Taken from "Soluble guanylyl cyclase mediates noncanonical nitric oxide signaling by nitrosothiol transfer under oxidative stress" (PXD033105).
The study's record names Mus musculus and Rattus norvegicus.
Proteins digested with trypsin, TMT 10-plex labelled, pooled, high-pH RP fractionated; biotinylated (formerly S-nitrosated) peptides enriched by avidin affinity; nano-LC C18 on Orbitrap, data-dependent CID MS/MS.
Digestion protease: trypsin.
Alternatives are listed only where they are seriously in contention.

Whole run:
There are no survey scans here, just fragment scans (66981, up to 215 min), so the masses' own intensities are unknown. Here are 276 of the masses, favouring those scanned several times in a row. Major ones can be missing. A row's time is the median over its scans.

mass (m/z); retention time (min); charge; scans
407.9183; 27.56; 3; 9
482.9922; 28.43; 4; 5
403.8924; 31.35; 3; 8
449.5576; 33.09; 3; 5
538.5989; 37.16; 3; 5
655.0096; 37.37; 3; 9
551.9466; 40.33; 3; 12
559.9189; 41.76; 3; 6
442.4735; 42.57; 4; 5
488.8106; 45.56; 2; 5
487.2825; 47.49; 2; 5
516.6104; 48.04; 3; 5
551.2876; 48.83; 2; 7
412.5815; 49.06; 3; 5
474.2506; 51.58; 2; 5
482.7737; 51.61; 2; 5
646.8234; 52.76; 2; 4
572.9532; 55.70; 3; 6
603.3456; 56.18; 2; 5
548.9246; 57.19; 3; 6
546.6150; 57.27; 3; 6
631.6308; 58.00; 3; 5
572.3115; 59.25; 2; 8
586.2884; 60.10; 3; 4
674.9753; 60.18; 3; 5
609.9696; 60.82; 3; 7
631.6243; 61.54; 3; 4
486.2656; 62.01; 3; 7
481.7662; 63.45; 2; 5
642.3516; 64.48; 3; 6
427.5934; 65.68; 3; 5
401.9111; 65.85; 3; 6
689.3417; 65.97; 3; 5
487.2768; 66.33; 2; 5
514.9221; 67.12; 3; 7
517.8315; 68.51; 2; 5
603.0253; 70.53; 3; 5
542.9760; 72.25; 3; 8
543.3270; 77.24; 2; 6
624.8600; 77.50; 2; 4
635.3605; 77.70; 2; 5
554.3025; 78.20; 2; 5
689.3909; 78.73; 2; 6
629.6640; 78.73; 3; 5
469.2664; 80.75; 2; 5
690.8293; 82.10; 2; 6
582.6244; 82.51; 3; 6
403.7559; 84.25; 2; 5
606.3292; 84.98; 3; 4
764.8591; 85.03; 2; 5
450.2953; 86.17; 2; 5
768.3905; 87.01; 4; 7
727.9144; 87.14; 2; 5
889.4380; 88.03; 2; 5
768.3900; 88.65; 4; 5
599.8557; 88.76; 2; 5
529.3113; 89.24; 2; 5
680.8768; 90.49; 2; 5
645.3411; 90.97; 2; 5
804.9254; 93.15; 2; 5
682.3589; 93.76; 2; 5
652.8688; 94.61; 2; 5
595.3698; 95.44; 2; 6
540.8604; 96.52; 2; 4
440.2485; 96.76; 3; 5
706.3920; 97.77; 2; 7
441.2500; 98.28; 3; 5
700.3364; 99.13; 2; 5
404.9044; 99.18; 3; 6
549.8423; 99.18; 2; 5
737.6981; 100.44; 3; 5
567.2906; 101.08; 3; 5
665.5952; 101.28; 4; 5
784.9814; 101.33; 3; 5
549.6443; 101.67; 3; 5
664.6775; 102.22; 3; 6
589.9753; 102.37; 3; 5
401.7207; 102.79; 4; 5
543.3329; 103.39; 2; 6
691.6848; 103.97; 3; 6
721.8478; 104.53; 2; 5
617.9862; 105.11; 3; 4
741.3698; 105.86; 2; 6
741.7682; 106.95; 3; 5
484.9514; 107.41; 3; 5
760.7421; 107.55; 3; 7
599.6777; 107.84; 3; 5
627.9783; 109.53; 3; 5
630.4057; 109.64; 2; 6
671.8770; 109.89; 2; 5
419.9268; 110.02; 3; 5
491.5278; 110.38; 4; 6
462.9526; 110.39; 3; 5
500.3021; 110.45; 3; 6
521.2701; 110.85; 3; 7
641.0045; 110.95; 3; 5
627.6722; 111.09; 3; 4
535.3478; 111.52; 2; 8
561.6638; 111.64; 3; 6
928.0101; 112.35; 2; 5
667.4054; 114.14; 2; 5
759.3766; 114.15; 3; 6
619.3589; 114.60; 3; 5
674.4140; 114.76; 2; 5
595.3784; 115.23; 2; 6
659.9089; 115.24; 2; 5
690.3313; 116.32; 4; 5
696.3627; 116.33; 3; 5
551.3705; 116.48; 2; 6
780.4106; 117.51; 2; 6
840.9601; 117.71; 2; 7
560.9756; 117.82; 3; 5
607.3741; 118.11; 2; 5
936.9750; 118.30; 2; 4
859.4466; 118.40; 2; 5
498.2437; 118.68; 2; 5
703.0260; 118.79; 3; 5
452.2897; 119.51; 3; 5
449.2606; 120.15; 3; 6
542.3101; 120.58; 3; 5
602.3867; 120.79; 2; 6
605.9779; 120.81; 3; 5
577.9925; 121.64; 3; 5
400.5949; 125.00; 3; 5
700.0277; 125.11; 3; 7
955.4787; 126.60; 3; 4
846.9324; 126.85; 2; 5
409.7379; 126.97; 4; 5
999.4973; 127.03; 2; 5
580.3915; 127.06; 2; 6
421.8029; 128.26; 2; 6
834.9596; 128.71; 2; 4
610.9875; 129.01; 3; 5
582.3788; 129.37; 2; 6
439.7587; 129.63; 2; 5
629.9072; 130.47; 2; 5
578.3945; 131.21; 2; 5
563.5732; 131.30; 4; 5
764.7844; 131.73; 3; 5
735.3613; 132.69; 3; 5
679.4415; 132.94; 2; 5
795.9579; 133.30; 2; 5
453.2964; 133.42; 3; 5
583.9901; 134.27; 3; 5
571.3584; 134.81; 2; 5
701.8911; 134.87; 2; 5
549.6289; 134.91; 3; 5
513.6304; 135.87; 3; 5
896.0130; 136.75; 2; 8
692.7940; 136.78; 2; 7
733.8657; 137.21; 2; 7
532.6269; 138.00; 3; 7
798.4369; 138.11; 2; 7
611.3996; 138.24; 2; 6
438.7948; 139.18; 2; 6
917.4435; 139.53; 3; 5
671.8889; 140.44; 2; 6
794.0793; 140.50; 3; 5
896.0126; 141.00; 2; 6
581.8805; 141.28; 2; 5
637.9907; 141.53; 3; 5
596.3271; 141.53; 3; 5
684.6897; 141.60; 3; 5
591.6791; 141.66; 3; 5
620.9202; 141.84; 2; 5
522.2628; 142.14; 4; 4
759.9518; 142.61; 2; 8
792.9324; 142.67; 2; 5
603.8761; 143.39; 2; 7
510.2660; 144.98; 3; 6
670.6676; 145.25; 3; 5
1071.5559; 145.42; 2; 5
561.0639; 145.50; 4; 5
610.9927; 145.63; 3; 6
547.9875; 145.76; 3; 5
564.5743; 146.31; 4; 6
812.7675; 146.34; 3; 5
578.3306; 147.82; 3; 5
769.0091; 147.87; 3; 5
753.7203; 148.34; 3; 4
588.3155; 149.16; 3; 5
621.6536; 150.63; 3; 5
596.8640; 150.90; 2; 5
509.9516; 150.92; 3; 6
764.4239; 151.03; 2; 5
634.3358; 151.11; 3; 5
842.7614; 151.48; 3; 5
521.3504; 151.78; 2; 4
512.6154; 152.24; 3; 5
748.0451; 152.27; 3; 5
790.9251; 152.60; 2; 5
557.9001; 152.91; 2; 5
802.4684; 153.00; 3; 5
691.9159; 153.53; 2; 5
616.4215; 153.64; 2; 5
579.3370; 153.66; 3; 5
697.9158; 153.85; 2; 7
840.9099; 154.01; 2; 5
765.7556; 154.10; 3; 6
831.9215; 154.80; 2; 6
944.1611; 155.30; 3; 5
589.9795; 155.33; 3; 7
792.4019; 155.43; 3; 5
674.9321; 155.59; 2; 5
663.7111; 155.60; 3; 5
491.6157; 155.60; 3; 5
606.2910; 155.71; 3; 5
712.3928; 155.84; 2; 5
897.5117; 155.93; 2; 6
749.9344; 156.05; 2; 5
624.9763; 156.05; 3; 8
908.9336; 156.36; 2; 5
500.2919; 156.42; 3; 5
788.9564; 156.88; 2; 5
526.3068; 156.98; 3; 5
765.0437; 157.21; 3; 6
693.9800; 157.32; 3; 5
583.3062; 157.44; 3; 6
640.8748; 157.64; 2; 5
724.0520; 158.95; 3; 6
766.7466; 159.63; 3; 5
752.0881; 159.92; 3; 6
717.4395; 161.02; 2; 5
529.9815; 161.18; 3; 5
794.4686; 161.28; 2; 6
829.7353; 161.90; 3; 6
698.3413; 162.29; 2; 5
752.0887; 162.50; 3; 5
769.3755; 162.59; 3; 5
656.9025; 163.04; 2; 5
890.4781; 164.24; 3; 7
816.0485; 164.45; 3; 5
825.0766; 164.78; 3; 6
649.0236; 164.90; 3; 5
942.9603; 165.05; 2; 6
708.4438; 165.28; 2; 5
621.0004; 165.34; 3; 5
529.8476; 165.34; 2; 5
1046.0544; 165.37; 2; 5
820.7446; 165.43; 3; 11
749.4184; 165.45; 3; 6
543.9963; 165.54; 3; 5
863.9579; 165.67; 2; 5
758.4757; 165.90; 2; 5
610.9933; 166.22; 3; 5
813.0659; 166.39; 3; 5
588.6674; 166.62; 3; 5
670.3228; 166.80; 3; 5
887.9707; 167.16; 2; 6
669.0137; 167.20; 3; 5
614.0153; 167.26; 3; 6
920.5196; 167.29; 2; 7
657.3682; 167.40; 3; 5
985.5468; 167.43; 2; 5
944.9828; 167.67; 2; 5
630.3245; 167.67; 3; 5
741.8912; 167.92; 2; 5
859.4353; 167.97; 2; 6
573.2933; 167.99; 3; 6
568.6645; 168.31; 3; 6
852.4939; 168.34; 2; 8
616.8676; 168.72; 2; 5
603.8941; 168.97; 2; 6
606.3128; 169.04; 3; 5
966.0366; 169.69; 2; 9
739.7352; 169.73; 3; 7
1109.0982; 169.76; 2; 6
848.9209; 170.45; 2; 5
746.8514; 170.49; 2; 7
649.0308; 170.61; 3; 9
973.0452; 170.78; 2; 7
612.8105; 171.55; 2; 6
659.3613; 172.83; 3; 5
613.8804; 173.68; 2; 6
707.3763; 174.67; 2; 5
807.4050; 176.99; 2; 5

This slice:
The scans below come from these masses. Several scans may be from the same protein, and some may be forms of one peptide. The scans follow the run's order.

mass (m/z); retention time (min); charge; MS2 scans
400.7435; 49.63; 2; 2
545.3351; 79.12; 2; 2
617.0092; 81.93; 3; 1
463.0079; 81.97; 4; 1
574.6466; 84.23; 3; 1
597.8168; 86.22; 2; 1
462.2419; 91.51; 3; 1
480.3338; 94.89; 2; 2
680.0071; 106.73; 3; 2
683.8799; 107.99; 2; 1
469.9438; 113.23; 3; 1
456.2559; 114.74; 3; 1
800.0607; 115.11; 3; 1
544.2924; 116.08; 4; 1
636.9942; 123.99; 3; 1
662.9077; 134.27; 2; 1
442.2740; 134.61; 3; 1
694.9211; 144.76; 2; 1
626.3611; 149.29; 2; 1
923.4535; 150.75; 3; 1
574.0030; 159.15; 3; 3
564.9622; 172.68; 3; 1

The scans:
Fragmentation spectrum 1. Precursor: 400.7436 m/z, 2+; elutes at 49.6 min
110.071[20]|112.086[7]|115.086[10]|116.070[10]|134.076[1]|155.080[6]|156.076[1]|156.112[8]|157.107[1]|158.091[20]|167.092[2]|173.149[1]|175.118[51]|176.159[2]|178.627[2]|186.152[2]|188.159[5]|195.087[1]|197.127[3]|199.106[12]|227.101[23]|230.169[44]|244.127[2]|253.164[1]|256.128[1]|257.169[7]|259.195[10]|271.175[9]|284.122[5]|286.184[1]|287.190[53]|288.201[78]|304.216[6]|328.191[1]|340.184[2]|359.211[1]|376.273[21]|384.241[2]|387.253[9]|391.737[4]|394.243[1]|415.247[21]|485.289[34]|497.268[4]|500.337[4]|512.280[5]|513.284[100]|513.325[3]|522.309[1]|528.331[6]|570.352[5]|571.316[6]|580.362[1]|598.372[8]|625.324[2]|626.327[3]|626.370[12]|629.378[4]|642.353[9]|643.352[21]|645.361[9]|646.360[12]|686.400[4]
Peak labels: no ion series assigned
Possible identities: unknown

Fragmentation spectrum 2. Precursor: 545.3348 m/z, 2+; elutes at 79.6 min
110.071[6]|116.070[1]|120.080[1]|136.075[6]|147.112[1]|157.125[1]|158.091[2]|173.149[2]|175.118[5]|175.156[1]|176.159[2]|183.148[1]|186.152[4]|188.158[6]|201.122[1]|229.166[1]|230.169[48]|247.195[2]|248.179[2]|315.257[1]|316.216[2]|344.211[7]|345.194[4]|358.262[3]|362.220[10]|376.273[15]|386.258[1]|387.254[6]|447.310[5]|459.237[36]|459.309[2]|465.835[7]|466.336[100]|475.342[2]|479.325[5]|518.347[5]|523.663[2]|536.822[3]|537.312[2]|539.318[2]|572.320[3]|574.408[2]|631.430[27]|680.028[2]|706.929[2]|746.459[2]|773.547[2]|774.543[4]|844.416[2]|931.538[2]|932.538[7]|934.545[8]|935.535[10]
Peak labels:
230.169	cleaved tag
316.216	y(4)^2
358.262	y(1)-18
376.273	y(1)
447.310	y(2)
459.237	b(3)
518.347	y(3)
536.822	prec-17^2
572.320	b(4)
631.430	y(4)
Possible identities:
- [Acetyl]-M[Oxidation]LRLAAK[TMT6plex] (98%)
Source protein: RNA helicase (Mov10l1, D3ZH42, Rattus norvegicus)

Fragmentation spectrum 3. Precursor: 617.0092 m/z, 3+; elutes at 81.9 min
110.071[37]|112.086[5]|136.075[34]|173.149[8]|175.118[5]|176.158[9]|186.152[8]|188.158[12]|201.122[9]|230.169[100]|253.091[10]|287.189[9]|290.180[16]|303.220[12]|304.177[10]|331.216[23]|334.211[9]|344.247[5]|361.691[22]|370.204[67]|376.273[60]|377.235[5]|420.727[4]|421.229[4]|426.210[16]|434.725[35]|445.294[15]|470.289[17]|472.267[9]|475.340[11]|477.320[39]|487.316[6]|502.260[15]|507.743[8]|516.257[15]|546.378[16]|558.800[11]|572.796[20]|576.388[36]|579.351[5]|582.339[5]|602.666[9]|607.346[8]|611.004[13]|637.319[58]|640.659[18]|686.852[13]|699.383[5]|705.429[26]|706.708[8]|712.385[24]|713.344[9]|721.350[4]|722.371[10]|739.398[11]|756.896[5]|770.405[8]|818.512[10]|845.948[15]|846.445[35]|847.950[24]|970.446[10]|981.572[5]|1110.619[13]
Peak labels:
110.071	imm H
112.086	imm R-17
136.075	imm Y
201.122	VT internal
230.169	cleaved tag
253.091	HD internal
303.220	a(1)
304.177	b(3)-17^2
331.216	b(1)
361.691	b(4)-17^2
370.204	b(4)^2
376.273	y(1)
426.210	b(5)-17^2
434.725	b(5)^2
470.289	b(2)-17
477.320	y(2)
487.316	b(2)
507.743	b(6)-17^2
516.257	b(6)^2
572.796	b(7)^2
576.388	y(3)
607.346	b(3)-17
611.004	prec-18^3
637.319	b(8)^2
686.852	b(9)^2
705.429	y(4)
722.371	b(4)-17
739.398	b(4)
818.512	y(5)
981.572	y(6)
1110.619	y(7)
Possible identities:
- [TMT6plex]-TRHDEYLEVTK[TMT6plex] (99%)
Source protein: Microtubule-associated protein 1A (Map1a, P34926, Rattus norvegicus)

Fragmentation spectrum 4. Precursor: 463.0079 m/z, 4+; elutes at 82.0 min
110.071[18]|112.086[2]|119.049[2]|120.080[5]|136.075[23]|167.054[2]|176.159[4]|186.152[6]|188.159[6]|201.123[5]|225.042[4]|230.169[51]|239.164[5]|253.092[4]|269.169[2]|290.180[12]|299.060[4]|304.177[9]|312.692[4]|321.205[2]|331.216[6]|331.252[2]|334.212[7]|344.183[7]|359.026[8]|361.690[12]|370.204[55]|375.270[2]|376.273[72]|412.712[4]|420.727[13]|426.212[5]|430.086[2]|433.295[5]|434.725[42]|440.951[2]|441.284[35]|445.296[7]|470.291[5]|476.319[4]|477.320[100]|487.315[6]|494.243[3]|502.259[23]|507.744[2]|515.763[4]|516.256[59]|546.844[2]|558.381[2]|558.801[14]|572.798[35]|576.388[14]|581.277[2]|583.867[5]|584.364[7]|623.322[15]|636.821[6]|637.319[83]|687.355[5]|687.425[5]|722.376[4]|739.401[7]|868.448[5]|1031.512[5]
Same neutral mass as scan 3, in a different charge state and at about the same time. Recurring here: that scan's b(4)^2, b(5)^2, b(6)^2, b(7)^2, b(8)^2, y(1), y(2) and y(3).
Peak labels:
110.071	imm H
112.086	imm R-17
136.075	imm Y
201.123	VT internal
230.169	cleaved tag
239.164	y(2)^2
253.092	HD internal
304.177	b(3)-17^2
312.692	b(3)^2
331.216	b(1)
361.690	b(4)-17^2
370.204	b(4)^2
376.273	y(1)
426.212	b(5)-17^2
434.725	b(5)^2
470.291	b(2)-17
477.320	y(2)
487.315	b(2)
507.744	b(6)-17^2
516.256	b(6)^2
558.381	y(3)-18
572.798	b(7)^2
576.388	y(3)
637.319	b(8)^2
687.425	y(4)-18
722.376	b(4)-17
739.401	b(4)
868.448	b(5)
1031.512	b(6)
Possible identities:
- [TMT6plex]-TRHDEYLEVTK[TMT6plex] (99%)
Source protein: Microtubule-associated protein 1A (Map1a, P34926, Rattus norvegicus)

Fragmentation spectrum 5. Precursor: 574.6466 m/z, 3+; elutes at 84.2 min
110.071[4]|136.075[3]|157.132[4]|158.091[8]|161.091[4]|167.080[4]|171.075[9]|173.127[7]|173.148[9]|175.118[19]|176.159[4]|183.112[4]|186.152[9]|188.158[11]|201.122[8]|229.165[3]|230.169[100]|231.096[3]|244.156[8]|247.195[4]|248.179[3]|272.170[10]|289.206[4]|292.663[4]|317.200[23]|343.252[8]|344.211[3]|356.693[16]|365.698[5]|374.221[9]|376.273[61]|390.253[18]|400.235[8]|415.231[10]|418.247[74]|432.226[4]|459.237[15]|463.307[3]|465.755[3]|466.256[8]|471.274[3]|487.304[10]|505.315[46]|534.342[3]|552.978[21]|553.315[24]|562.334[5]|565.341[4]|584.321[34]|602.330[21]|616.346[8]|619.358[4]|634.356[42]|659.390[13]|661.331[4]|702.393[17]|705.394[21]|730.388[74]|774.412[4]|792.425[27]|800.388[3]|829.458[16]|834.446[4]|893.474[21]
Peak labels:
173.127	VT-28 internal
183.112	VT-18 internal
201.122	VT internal
230.169	cleaved tag
244.156	y(2)-18^2
289.206	a(1)
317.200	b(1)
376.273	y(1)
390.253	a(2)
400.235	b(2)-18
418.247	b(2)
487.304	a(3)
505.315	y(2)
584.321	b(4)-18
602.330	b(4)
616.346	y(3)-18
634.356	y(3)
702.393	a(5)
705.394	y(4)
730.388	b(5)
774.412	y(5)-18
792.425	y(5)
829.458	b(6)
893.474	y(6)
Possible identities:
- [TMT6plex]-STPSQVTSAEEK[TMT6plex] (99%)
Source protein: Microtubule-associated protein 1A (Map1a, P34926, Rattus norvegicus)

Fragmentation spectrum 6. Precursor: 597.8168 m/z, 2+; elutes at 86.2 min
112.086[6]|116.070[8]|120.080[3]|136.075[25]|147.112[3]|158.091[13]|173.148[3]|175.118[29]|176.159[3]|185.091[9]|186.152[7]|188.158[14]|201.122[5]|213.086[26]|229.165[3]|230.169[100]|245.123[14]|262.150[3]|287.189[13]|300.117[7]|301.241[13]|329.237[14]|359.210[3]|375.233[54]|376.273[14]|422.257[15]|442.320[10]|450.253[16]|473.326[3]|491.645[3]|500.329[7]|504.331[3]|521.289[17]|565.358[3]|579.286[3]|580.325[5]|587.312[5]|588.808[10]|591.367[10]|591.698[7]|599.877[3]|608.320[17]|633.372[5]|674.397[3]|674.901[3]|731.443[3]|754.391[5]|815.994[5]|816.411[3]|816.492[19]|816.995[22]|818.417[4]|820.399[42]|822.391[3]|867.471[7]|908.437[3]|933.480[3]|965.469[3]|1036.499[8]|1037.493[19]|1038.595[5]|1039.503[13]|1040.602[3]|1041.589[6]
Peak labels:
112.086	imm R-17
136.075	imm Y
158.091	y(1)-17
175.118	y(1)
230.169	cleaved tag
245.123	y(2)-17
262.150	y(2)
287.189	b(1)
300.117	SPD internal
375.233	y(3)
422.257	a(2)
450.253	b(2)
521.289	b(3)
580.325	a(4)
587.312	y(5)
588.808	prec-18^2
608.320	b(4)
820.399	b(6)
908.437	y(8)
933.480	b(7)
Possible identities:
- [TMT6plex]-GYASPDLSR (99%)
Source protein: RAF proto-oncogene serine/threonine-protein kinase (Raf1, P11345, Rattus norvegicus)

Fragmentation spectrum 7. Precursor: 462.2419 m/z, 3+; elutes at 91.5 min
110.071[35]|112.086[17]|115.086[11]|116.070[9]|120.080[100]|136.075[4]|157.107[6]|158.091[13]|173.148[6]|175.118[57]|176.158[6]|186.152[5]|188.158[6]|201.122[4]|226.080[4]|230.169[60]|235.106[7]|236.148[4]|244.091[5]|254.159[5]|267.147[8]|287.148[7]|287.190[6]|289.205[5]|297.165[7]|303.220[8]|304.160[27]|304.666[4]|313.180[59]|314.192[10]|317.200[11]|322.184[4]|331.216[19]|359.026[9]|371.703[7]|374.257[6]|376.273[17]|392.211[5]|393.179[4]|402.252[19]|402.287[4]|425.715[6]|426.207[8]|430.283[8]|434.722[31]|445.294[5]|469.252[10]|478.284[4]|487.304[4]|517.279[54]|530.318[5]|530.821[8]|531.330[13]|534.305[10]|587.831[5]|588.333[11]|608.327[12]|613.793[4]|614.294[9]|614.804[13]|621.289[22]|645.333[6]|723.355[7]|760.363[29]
Peak labels:
112.086	imm R-17
120.080	imm F
157.107	y(1)-18
158.091	y(1)-17
175.118	y(1)
230.169	cleaved tag
244.091	DQ internal
303.220	a(1)
304.666	y(4)-17^2
313.180	y(4)^2
314.192	y(2)-17
331.216	b(1)
374.257	a(2)
402.252	b(2)
425.715	y(6)-18^2
426.207	y(6)-17^2
434.722	y(6)^2
478.284	y(3)
517.279	b(3)
608.327	y(4)-17
645.333	b(4)
723.355	y(5)-17
760.363	b(5)
Possible identities:
- [TMT6plex]-TADQDFFRR (99%)
Source protein: Microtubule-associated protein 1A (Map1a, P34926, Rattus norvegicus)

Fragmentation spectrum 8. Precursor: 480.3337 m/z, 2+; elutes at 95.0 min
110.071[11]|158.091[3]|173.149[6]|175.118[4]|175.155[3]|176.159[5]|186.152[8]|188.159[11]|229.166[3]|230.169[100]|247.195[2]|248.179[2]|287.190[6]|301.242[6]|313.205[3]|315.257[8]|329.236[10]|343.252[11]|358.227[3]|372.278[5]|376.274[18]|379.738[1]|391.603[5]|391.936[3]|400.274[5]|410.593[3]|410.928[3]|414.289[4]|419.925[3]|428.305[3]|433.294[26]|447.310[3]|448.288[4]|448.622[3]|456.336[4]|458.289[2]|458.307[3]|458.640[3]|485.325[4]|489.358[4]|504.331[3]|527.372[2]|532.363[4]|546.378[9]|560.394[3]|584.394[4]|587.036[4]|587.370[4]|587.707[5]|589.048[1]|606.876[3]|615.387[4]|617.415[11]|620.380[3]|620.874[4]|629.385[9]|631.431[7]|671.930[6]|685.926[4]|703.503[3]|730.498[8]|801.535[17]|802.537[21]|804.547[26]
Peak labels: no ion series assigned
Possible identities: unidentified

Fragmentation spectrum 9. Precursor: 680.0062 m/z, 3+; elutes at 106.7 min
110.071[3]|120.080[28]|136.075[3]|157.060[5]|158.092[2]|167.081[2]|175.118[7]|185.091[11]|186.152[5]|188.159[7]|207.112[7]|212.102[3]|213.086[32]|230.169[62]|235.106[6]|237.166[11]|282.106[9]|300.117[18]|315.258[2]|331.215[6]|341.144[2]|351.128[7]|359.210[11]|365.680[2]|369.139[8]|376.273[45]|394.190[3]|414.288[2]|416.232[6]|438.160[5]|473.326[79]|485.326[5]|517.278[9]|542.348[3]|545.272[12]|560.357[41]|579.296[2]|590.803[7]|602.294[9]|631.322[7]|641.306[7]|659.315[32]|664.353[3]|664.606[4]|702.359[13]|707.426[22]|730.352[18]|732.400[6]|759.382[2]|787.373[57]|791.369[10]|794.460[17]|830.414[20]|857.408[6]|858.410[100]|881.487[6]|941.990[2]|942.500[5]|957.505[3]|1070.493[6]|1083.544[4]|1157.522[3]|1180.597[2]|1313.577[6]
Peak labels:
120.080	imm F
167.081	SP-18 internal
185.091	SP internal
207.112	SF-28 internal
213.086	PD internal
230.169	cleaved tag
235.106	SF internal
237.166	y(2)^2
282.106	PDS-18 internal
300.117	PDS internal
331.215	a(1)
341.144	GAPD internal
359.210	b(1)
376.273	y(1)
416.232	b(2)
473.326	y(2)
517.278	a(3)
542.348	y(3)-18
545.272	b(3)
560.357	y(3)
590.803	y(9)^2
602.294	b(4)
631.322	a(5)
641.306	b(5)-18
659.315	b(5)
702.359	a(6)
707.426	y(4)
730.352	b(6)
759.382	a(7)
787.373	b(7)
794.460	y(5)
830.414	a(8)
858.410	b(8)
881.487	y(6)
1070.493	b(10)
1083.544	y(8)
1157.522	b(11)
1180.597	y(9)
1313.577	b(13)-18
Possible identities:
- [TMT6plex]-EGEGGAGAPDSSSFSPK[TMT6plex] (99%)
Source protein: Microtubule-associated protein 1A (Map1a, P34926, Rattus norvegicus)

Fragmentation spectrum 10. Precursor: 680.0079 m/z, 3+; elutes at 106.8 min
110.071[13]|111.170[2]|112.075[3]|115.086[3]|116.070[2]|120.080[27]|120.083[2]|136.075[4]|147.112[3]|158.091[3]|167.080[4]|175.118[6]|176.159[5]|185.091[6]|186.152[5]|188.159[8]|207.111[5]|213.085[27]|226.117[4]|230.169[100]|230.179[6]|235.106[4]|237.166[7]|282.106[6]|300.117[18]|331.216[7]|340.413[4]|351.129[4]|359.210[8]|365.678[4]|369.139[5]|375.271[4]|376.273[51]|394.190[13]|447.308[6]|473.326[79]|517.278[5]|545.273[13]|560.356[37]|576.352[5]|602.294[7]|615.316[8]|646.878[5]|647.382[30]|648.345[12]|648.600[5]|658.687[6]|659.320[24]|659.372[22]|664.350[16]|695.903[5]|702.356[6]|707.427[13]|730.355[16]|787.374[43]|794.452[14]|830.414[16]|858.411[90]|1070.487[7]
The same precursor as scan 9 and at about the same time. Shared peaks include scan 9's b(8), b(10), y(1), y(2), y(2)^2, y(3), y(4) and y(5).
Peak labels:
120.080	imm F
167.080	SP-18 internal
185.091	SP internal
207.111	SF-28 internal
213.085	PD internal
226.117	GAP internal
230.169	cleaved tag
235.106	SF internal
237.166	y(2)^2
282.106	PDS-18 internal
300.117	PDS internal
331.216	a(1)
359.210	b(1)
376.273	y(1)
473.326	y(2)
517.278	a(3)
545.273	b(3)
560.356	y(3)
602.294	b(4)
659.320	b(5)
702.356	a(6)
707.427	y(4)
730.355	b(6)
787.374	b(7)
794.452	y(5)
830.414	a(8)
858.411	b(8)
1070.487	b(10)
Possible identities:
- [TMT6plex]-EGEGGAGAPDSSSFSPK[TMT6plex] (99%)
Source protein: Microtubule-associated protein 1A (Map1a, P34926, Rattus norvegicus)

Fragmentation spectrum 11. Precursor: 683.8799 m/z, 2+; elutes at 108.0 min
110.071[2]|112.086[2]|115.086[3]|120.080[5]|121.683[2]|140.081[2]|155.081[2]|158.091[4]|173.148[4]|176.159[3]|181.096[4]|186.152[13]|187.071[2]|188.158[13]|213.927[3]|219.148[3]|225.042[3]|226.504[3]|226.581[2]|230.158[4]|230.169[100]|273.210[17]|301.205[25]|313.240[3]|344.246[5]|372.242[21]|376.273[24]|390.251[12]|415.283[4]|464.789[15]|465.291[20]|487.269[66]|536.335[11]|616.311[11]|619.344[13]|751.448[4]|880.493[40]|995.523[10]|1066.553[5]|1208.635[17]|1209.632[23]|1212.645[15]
Peak labels:
120.080	imm F
187.071	AD internal
230.169	cleaved tag
273.210	a(1)
301.205	b(1)
344.246	a(2)
372.242	b(2)
376.273	y(1)
487.269	b(3)
616.311	b(4)
751.448	y(4)
880.493	y(5)
995.523	y(6)
1066.553	y(7)
Possible identities:
- [TMT6plex]-AADEFVEK[TMT6plex] (99%)
Source protein: Hydroxyacyl-coenzyme A dehydrogenase, mitochondrial (Hadh, Q9WVK7, Rattus norvegicus)

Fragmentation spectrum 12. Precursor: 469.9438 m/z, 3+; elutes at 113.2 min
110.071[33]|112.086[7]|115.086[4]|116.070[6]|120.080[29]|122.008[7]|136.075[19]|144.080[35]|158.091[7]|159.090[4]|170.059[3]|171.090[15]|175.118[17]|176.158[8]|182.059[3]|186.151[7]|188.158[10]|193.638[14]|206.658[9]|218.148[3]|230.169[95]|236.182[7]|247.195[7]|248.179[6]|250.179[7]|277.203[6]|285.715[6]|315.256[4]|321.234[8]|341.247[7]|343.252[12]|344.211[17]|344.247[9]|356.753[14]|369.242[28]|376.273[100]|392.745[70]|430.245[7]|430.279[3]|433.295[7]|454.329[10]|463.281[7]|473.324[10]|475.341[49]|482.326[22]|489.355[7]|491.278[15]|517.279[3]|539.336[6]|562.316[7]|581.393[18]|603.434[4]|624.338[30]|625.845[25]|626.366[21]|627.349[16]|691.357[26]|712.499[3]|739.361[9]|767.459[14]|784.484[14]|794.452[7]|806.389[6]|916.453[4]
Peak labels:
112.086	imm R-17
193.638	b(1)^2
230.169	cleaved tag
250.179	b(2)^2
376.273	y(1)
392.745	b(5)^2
475.341	y(2)
482.326	b(2)-17
581.393	b(3)-17
624.338	y(3)
739.361	y(4)
767.459	b(5)-17
784.484	b(5)
916.453	b(6)-17
Possible identities:
- [TMT6plex]-RLVADC[Methylthio]VK[TMT6plex] (99%)
Source protein: RAF proto-oncogene serine/threonine-protein kinase (Raf1, P11345, Rattus norvegicus)

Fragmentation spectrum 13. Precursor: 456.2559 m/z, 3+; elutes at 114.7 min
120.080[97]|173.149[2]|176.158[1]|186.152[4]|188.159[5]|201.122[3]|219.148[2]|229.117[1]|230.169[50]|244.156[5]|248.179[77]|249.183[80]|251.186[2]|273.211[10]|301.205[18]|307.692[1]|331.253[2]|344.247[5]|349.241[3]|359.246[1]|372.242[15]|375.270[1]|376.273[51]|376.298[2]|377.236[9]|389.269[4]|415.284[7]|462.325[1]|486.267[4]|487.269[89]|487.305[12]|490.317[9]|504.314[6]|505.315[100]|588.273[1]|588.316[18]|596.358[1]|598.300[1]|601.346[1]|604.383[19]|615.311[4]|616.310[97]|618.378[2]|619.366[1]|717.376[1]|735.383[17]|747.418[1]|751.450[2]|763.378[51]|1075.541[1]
The same neutral mass as scan 11, at another charge, but 7 min later. Shared peaks include that scan's b(1), b(2), b(3), b(4), y(1) and y(4).
Peak labels:
120.080	imm F
201.122	VE-28 internal
229.117	VE internal
230.169	cleaved tag
244.156	y(2)-18^2
273.211	a(1)
301.205	b(1)
344.247	a(2)
359.246	y(1)-17
372.242	b(2)
376.273	y(1)
487.269	b(3)
487.305	y(2)-18
505.315	y(2)
588.316	a(4)
598.300	b(4)-18
604.383	y(3)
616.310	b(4)
735.383	a(5)
751.450	y(4)
763.378	b(5)
Possible identities:
- [TMT6plex]-AADEFVEK[TMT6plex] (99%)
Source protein: Hydroxyacyl-coenzyme A dehydrogenase, mitochondrial (Hadh, Q9WVK7, Rattus norvegicus)

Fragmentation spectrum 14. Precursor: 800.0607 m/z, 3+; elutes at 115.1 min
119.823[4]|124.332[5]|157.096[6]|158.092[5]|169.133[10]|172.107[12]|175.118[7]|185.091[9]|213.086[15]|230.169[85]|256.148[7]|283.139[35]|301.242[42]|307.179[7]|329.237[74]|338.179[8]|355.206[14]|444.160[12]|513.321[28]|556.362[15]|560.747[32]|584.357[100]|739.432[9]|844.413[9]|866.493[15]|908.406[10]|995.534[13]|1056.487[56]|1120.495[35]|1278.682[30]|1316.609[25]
Peak labels:
157.096	PS-28 internal
158.092	y(1)-17
175.118	y(1)
185.091	PS internal
213.086	PD internal
230.169	cleaved tag
283.139	PGQ internal
301.242	a(1)
329.237	b(1)
355.206	y(3)-64
513.321	b(3)
556.362	a(4)
560.747	y(10)^2
584.357	b(4)
844.413	y(8)-64
866.493	b(7)
908.406	y(8)
995.534	b(8)
1056.487	y(10)-64
1120.495	y(10)
1278.682	b(11)
1316.609	y(12)
Possible identities:
- [TMT6plex]-VPSAPGQESPVPDTESTAPM[Oxidation]R (90%)
Source protein: Microtubule-associated protein 1A (Map1a, P34926, Rattus norvegicus)

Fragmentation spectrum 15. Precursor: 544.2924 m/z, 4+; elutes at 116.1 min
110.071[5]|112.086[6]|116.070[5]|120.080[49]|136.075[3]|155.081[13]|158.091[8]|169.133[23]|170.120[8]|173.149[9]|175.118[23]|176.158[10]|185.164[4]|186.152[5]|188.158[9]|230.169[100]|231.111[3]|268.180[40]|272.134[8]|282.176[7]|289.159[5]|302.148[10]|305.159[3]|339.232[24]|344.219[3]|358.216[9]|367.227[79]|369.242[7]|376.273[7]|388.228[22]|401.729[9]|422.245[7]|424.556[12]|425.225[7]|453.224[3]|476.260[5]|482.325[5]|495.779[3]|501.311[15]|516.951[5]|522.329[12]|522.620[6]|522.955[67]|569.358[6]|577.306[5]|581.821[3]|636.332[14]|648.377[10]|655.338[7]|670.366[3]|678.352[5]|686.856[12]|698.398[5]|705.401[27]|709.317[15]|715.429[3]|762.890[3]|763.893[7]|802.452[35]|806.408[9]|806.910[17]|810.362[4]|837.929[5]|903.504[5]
Peak labels:
110.071	imm H
112.086	imm R-17
120.080	imm F
155.081	PG internal
158.091	y(1)-17
175.118	y(1)
230.169	cleaved tag
272.134	y(2)-17
282.176	b(3)^2
289.159	y(2)
302.148	PGF internal
339.232	a(1)
367.227	b(1)
388.228	y(3)
401.729	y(7)^2
424.556	b(7)^3
501.311	y(4)
636.332	b(7)^2
648.377	y(5)
686.856	b(8)^2
705.401	y(6)
709.317	SC[Methylthio]K[TMT6plex]D internal
762.890	y(11)^2
763.893	b(10)^2
802.452	y(7)
806.408	y(12)^2
806.910	y(12)^2 isotope
903.504	y(8)
Possible identities:
- [TMT6plex]-HPVSC[Methylthio]K[TMT6plex]DTPGFIVNR (99%)
Source protein: Hydroxyacyl-coenzyme A dehydrogenase, mitochondrial (Hadh, Q9WVK7, Rattus norvegicus)

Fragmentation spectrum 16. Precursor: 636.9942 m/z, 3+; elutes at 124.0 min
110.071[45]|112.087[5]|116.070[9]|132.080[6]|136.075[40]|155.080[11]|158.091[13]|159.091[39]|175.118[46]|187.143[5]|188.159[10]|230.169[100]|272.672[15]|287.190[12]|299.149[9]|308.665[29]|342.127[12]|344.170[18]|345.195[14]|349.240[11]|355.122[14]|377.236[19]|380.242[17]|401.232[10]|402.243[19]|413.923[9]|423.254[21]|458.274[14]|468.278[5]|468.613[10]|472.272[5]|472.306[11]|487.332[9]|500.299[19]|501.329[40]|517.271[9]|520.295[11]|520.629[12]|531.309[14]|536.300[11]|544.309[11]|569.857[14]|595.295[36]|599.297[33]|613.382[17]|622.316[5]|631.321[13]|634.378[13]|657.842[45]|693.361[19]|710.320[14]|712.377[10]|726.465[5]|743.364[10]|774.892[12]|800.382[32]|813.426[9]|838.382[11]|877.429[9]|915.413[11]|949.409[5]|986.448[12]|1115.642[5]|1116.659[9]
Peak labels:
112.087	imm R-17
136.075	imm Y
158.091	y(1)-17
159.091	imm W
175.118	y(1)
230.169	cleaved tag
308.665	b(3)^2
344.170	y(2)-17
345.195	b(1)
472.272	b(6)^2
536.300	b(7)^2
595.295	y(4)
599.297	b(3)-17
631.321	prec-17^3
657.842	b(9)^2
693.361	b(10)^2
710.320	y(5)
712.377	b(4)-17
774.892	b(11)^2
813.426	b(5)-17
838.382	y(6)
949.409	y(7)-17
Possible identities:
- [TMT6plex]-DRDITLQQDAYWR (99%)
Source protein: Microtubule-associated protein 1A (Map1a, P34926, Rattus norvegicus)

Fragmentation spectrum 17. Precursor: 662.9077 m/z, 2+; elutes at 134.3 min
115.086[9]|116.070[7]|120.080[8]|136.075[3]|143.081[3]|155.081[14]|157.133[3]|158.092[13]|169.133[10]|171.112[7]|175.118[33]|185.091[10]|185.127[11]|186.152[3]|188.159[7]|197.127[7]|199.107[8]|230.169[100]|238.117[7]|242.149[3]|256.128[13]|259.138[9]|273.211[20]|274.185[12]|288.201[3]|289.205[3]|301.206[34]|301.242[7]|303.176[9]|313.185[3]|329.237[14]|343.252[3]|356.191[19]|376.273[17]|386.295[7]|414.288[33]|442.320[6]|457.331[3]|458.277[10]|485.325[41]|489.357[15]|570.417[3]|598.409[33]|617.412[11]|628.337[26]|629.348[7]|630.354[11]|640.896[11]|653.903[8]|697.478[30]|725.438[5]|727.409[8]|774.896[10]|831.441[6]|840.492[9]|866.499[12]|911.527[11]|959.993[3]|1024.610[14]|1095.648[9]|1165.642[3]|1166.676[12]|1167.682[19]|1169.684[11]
Peak labels:
155.081	PG internal
157.133	LA-28 internal
158.092	y(1)-17
169.133	VP-28 internal
171.112	TP-28 internal
175.118	y(1)
185.127	LA internal
197.127	VP internal
199.107	TP internal
230.169	cleaved tag
238.117	PGT-18 internal
256.128	PGT internal
259.138	y(2)-17
273.211	a(1)
301.206	b(1)
356.191	y(3)-17
386.295	a(2)
414.288	b(2)
457.331	a(3)
485.325	b(3)
570.417	a(4)
598.409	b(4)
628.337	y(6)
653.903	prec-18^2
697.478	b(5)
727.409	y(7)
840.492	y(8)
911.527	y(9)
1024.610	y(10)
Possible identities:
- [TMT6plex]-ALALVPGTPTR (99%)
Source protein: Microtubule-associated protein 1A (Map1a, P34926, Rattus norvegicus)

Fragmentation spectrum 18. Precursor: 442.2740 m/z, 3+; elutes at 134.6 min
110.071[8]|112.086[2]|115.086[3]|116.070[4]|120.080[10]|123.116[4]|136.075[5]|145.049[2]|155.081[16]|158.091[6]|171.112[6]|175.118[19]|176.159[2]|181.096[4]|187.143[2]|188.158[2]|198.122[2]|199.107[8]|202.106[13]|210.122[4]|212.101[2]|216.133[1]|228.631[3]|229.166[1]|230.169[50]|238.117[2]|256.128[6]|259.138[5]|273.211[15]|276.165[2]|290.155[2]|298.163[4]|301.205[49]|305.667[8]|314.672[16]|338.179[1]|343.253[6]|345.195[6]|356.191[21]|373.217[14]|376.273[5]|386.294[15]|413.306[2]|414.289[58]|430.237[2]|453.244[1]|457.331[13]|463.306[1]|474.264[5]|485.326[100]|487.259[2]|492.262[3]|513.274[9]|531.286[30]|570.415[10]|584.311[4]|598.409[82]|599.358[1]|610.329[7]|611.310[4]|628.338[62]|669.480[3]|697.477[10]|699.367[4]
The same neutral mass as scan 17, at another charge and at about the same time. Shared peaks include scan 17's b(1), b(2), b(3), b(4), b(5), y(1) and y(6).
Peak labels:
112.086	imm R-17
155.081	PG internal
158.091	y(1)-17
171.112	TP-28 internal
175.118	y(1)
181.096	TP-18 internal
199.107	TP internal
228.631	y(4)-18^2
230.169	cleaved tag
238.117	PGT-18 internal
256.128	PGT internal
259.138	y(2)-17
273.211	a(1)
276.165	y(2)
301.205	b(1)
305.667	y(6)-18^2
314.672	y(6)^2
356.191	y(3)-17
373.217	y(3)
386.294	a(2)
414.289	b(2)
457.331	a(3)
474.264	y(4)
485.326	b(3)
513.274	y(5)-18
531.286	y(5)
570.415	a(4)
598.409	b(4)
610.329	y(6)-18
611.310	y(6)-17
628.338	y(6)
669.480	a(5)
697.477	b(5)
Possible identities:
- [TMT6plex]-ALALVPGTPTR (99%)
Source protein: Microtubule-associated protein 1A (Map1a, P34926, Rattus norvegicus)

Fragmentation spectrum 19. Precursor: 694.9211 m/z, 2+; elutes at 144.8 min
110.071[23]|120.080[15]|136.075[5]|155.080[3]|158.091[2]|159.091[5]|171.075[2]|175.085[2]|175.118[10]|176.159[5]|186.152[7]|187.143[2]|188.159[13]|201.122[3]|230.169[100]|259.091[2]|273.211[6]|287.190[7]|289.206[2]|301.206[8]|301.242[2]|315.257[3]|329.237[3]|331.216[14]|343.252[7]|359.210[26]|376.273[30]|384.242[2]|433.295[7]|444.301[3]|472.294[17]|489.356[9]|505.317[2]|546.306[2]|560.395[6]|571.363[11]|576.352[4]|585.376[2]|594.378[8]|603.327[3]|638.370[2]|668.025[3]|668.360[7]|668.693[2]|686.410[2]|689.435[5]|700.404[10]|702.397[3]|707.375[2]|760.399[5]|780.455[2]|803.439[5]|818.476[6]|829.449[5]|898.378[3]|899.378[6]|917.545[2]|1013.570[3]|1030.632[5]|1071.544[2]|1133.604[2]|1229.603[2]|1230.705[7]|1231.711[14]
Peak labels:
230.169	cleaved tag
331.216	a(1)
359.210	b(1)
376.273	y(1)
444.301	a(2)
472.294	b(2)
489.356	y(2)
560.395	y(3)
571.363	b(3)
686.410	prec-17^2
689.435	y(4)
700.404	b(4)
818.476	y(5)
829.449	b(5)
917.545	y(6)
1013.570	b(7)
1030.632	y(7)
Possible identities:
- [TMT6plex]-ELVEEALK[TMT6plex] (99%)
Source protein: Interferon-induced protein with tetratricopeptide repeats 2 (Ifit2, F7EKC1, Rattus norvegicus)

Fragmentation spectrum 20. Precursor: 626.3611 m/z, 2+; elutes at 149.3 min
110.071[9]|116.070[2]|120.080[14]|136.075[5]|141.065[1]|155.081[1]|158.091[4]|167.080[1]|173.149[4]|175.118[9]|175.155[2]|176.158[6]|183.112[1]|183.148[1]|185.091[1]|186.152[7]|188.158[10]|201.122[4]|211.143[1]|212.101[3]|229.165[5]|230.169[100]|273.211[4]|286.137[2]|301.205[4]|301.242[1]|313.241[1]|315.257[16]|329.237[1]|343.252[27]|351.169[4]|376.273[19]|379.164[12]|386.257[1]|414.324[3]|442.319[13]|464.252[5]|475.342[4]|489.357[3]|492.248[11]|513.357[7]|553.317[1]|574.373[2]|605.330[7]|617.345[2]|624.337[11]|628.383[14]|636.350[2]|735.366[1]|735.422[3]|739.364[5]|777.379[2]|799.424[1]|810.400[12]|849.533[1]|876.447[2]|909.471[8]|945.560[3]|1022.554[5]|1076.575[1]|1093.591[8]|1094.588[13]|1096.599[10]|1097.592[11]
Against scan 12, this peptide measures about 156.10 Da lighter. The peaks in common include scan 12's y(1), y(2), y(3) and y(4). Shifted by that mass: scan 12's b(5) to 628.383 (b(4) here).
Peak labels:
230.169	cleaved tag
286.137	VAD internal
315.257	a(1)
343.252	b(1)
376.273	y(1)
414.324	a(2)
442.319	b(2)
475.342	y(2)
513.357	b(3)
624.337	y(3)
628.383	b(4)
739.364	y(4)
777.379	b(5)
810.400	y(5)
876.447	b(6)
909.471	y(6)
Possible identities:
- [TMT6plex]-LVADC[Methylthio]VK[TMT6plex] (99%)
Source protein: RAF proto-oncogene serine/threonine-protein kinase (Raf1, P11345, Rattus norvegicus)

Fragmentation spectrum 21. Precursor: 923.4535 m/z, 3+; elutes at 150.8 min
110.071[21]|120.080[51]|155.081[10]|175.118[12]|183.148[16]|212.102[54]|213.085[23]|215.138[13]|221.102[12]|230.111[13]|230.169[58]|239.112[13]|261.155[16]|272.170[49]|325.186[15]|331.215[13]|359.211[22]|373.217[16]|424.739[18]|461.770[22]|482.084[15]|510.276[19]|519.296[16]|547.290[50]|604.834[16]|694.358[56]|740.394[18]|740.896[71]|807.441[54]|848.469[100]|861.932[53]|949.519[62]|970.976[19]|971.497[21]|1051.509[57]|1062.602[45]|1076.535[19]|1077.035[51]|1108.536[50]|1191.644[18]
Peak labels:
110.071	imm H
120.080	imm F
155.081	GP internal
175.118	y(1)
213.085	PD internal
215.138	IT internal
221.102	HT-18 internal
230.169	cleaved tag
239.112	HT internal
272.170	y(2)
331.215	a(1)
359.211	b(1)
373.217	y(3)
424.739	y(7)^2
510.276	y(4)
519.296	a(3)
547.290	b(3)
694.358	b(4)
807.441	b(5)
848.469	y(7)
949.519	y(8)
1051.509	b(7)
1062.602	y(9)
1108.536	b(8)
1191.644	y(10)
Possible identities:
- [TMT6plex]-ESTFLDEGPDEQEITPLQHTPR (99%)
Source protein: Microtubule-associated protein 1A (Map1a, P34926, Rattus norvegicus)

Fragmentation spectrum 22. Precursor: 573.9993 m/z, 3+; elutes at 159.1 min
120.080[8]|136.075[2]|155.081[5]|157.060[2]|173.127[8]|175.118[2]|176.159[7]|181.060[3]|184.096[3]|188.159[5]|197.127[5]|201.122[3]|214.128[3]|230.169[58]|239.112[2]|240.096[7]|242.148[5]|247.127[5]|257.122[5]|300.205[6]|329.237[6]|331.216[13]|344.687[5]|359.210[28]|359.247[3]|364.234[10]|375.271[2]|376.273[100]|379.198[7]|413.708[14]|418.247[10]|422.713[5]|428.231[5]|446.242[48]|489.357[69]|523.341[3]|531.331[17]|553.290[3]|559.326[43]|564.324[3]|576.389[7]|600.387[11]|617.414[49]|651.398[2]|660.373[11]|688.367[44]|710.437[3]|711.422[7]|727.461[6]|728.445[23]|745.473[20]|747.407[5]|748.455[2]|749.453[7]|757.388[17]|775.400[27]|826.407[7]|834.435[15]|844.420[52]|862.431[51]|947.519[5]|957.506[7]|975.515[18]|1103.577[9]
Peak labels:
173.127	SL-28 internal
201.122	SL internal
230.169	cleaved tag
242.148	LQ internal
257.122	QQ internal
331.216	a(1)
359.210	b(1)
359.247	y(1)-17
376.273	y(1)
418.247	a(2)
428.231	b(2)-18
446.242	b(2)
489.357	y(2)
531.331	a(3)
559.326	b(3)
600.387	y(3)-17
617.414	y(3)
660.373	a(4)
688.367	b(4)
727.461	y(4)-18
728.445	y(4)-17
745.473	y(4)
747.407	a(5)
757.388	b(5)-18
775.400	b(5)
834.435	a(6)
844.420	b(6)-18
862.431	b(6)
947.519	a(7)
957.506	b(7)-18
975.515	b(7)
1103.577	b(8)
Possible identities:
- [TMT6plex]-ESLESSLQQLK[TMT6plex] (99%)
Source protein: Interferon-induced protein with tetratricopeptide repeats 2 (Ifit2, F7EKC1, Rattus norvegicus)

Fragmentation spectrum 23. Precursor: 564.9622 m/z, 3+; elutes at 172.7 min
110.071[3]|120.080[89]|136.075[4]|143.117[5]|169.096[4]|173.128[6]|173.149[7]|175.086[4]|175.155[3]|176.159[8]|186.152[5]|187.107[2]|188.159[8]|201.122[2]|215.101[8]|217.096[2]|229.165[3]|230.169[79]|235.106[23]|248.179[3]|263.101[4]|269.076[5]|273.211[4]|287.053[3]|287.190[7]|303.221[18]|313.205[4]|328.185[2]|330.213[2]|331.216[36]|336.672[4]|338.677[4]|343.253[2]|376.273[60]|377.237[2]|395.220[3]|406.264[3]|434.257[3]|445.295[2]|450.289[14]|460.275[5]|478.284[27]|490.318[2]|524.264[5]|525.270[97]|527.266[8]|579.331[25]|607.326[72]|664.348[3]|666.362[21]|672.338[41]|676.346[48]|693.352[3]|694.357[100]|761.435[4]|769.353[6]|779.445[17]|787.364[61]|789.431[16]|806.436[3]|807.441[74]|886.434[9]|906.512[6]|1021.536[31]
Peak labels:
120.080	imm F
173.128	SL-28 internal
187.107	VD-28 internal
201.122	SL internal
215.101	VD internal
230.169	cleaved tag
235.106	DF-28 internal
263.101	DF internal
303.221	a(1)
328.185	LVD internal
331.216	b(1)
336.672	y(3)^2
376.273	y(1)
450.289	a(2)
460.275	b(2)-18
478.284	b(2)
525.270	y(2)
579.331	a(3)
607.326	b(3)
666.362	a(4)
672.338	y(3)
676.346	b(4)-18
694.357	b(4)
769.353	y(4)-18
779.445	a(5)
787.364	y(4)
789.431	b(5)-18
807.441	b(5)
886.434	y(5)
906.512	b(6)
1021.536	b(7)
Possible identities:
- [TMT6plex]-TFESLVDFC[Methylthio]K[TMT6plex] (99%)
Source protein: Hydroxyacyl-coenzyme A dehydrogenase, mitochondrial (Hadh, Q9WVK7, Rattus norvegicus)

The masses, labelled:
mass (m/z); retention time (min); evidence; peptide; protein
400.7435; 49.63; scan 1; unknown; -
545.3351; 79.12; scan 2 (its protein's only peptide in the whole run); [Acetyl]-M[Oxidation]LRLAAK[TMT6plex]; Mov10l1 (rests on one peptide)
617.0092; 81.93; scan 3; [TMT6plex]-TRHDEYLEVTK[TMT6plex]; Map1a
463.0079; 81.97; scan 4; [TMT6plex]-TRHDEYLEVTK[TMT6plex]; Map1a
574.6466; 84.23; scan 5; [TMT6plex]-STPSQVTSAEEK[TMT6plex]; Map1a
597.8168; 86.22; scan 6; [TMT6plex]-GYASPDLSR; Raf1
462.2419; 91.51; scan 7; [TMT6plex]-TADQDFFRR; Map1a
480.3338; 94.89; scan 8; unknown; -
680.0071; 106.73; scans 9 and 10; [TMT6plex]-EGEGGAGAPDSSSFSPK[TMT6plex]; Map1a
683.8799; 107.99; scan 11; [TMT6plex]-AADEFVEK[TMT6plex]; Hadh
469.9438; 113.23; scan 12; [TMT6plex]-RLVADC[Methylthio]VK[TMT6plex]; Raf1
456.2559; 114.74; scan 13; [TMT6plex]-AADEFVEK[TMT6plex]; Hadh
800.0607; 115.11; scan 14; [TMT6plex]-VPSAPGQESPVPDTESTAPM[Oxidation]R; Map1a
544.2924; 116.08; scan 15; [TMT6plex]-HPVSC[Methylthio]K[TMT6plex]DTPGFIVNR; Hadh
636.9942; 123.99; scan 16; [TMT6plex]-DRDITLQQDAYWR; Map1a
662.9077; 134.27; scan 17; [TMT6plex]-ALALVPGTPTR; Map1a
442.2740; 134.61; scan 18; [TMT6plex]-ALALVPGTPTR; Map1a
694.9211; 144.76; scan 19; [TMT6plex]-ELVEEALK[TMT6plex]; Ifit2
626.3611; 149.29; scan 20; [TMT6plex]-LVADC[Methylthio]VK[TMT6plex]; Raf1
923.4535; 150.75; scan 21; [TMT6plex]-ESTFLDEGPDEQEITPLQHTPR; Map1a
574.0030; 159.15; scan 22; [TMT6plex]-ESLESSLQQLK[TMT6plex]; Ifit2
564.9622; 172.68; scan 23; [TMT6plex]-TFESLVDFC[Methylthio]K[TMT6plex]; Hadh

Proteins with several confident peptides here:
- Scans 3, 4, 5, 7, 9, 10, 14, 16, 17, 18 and 21: 8 peptides of Microtubule-associated protein 1A (Map1a, P34926, Rattus norvegicus). These scans cover residues 1653-1665, 1693-1714, 1776-1796, 1883-1899, 2170-2191, 2620-2631 and 2677-2685 of its 2774 residues.
- Scans 6, 12 and 20: 3 peptides of RAF proto-oncogene serine/threonine-protein kinase (Raf1, P11345, Rattus norvegicus). These scans cover residues 564-572 and 583-590 of its 648 residues.
- Scans 11, 13, 15 and 23: 3 peptides of Hydroxyacyl-coenzyme A dehydrogenase, mitochondrial (Hadh, Q9WVK7, Rattus norvegicus). These scans cover residues 88-95, 193-202 and 207-221 of its 314 residues.
- Scans 19 and 22: 2 peptides of Interferon-induced protein with tetratricopeptide repeats 2 (Ifit2, F7EKC1, Rattus norvegicus). These scans cover residues 14-24 and 236-243 of its 471 residues.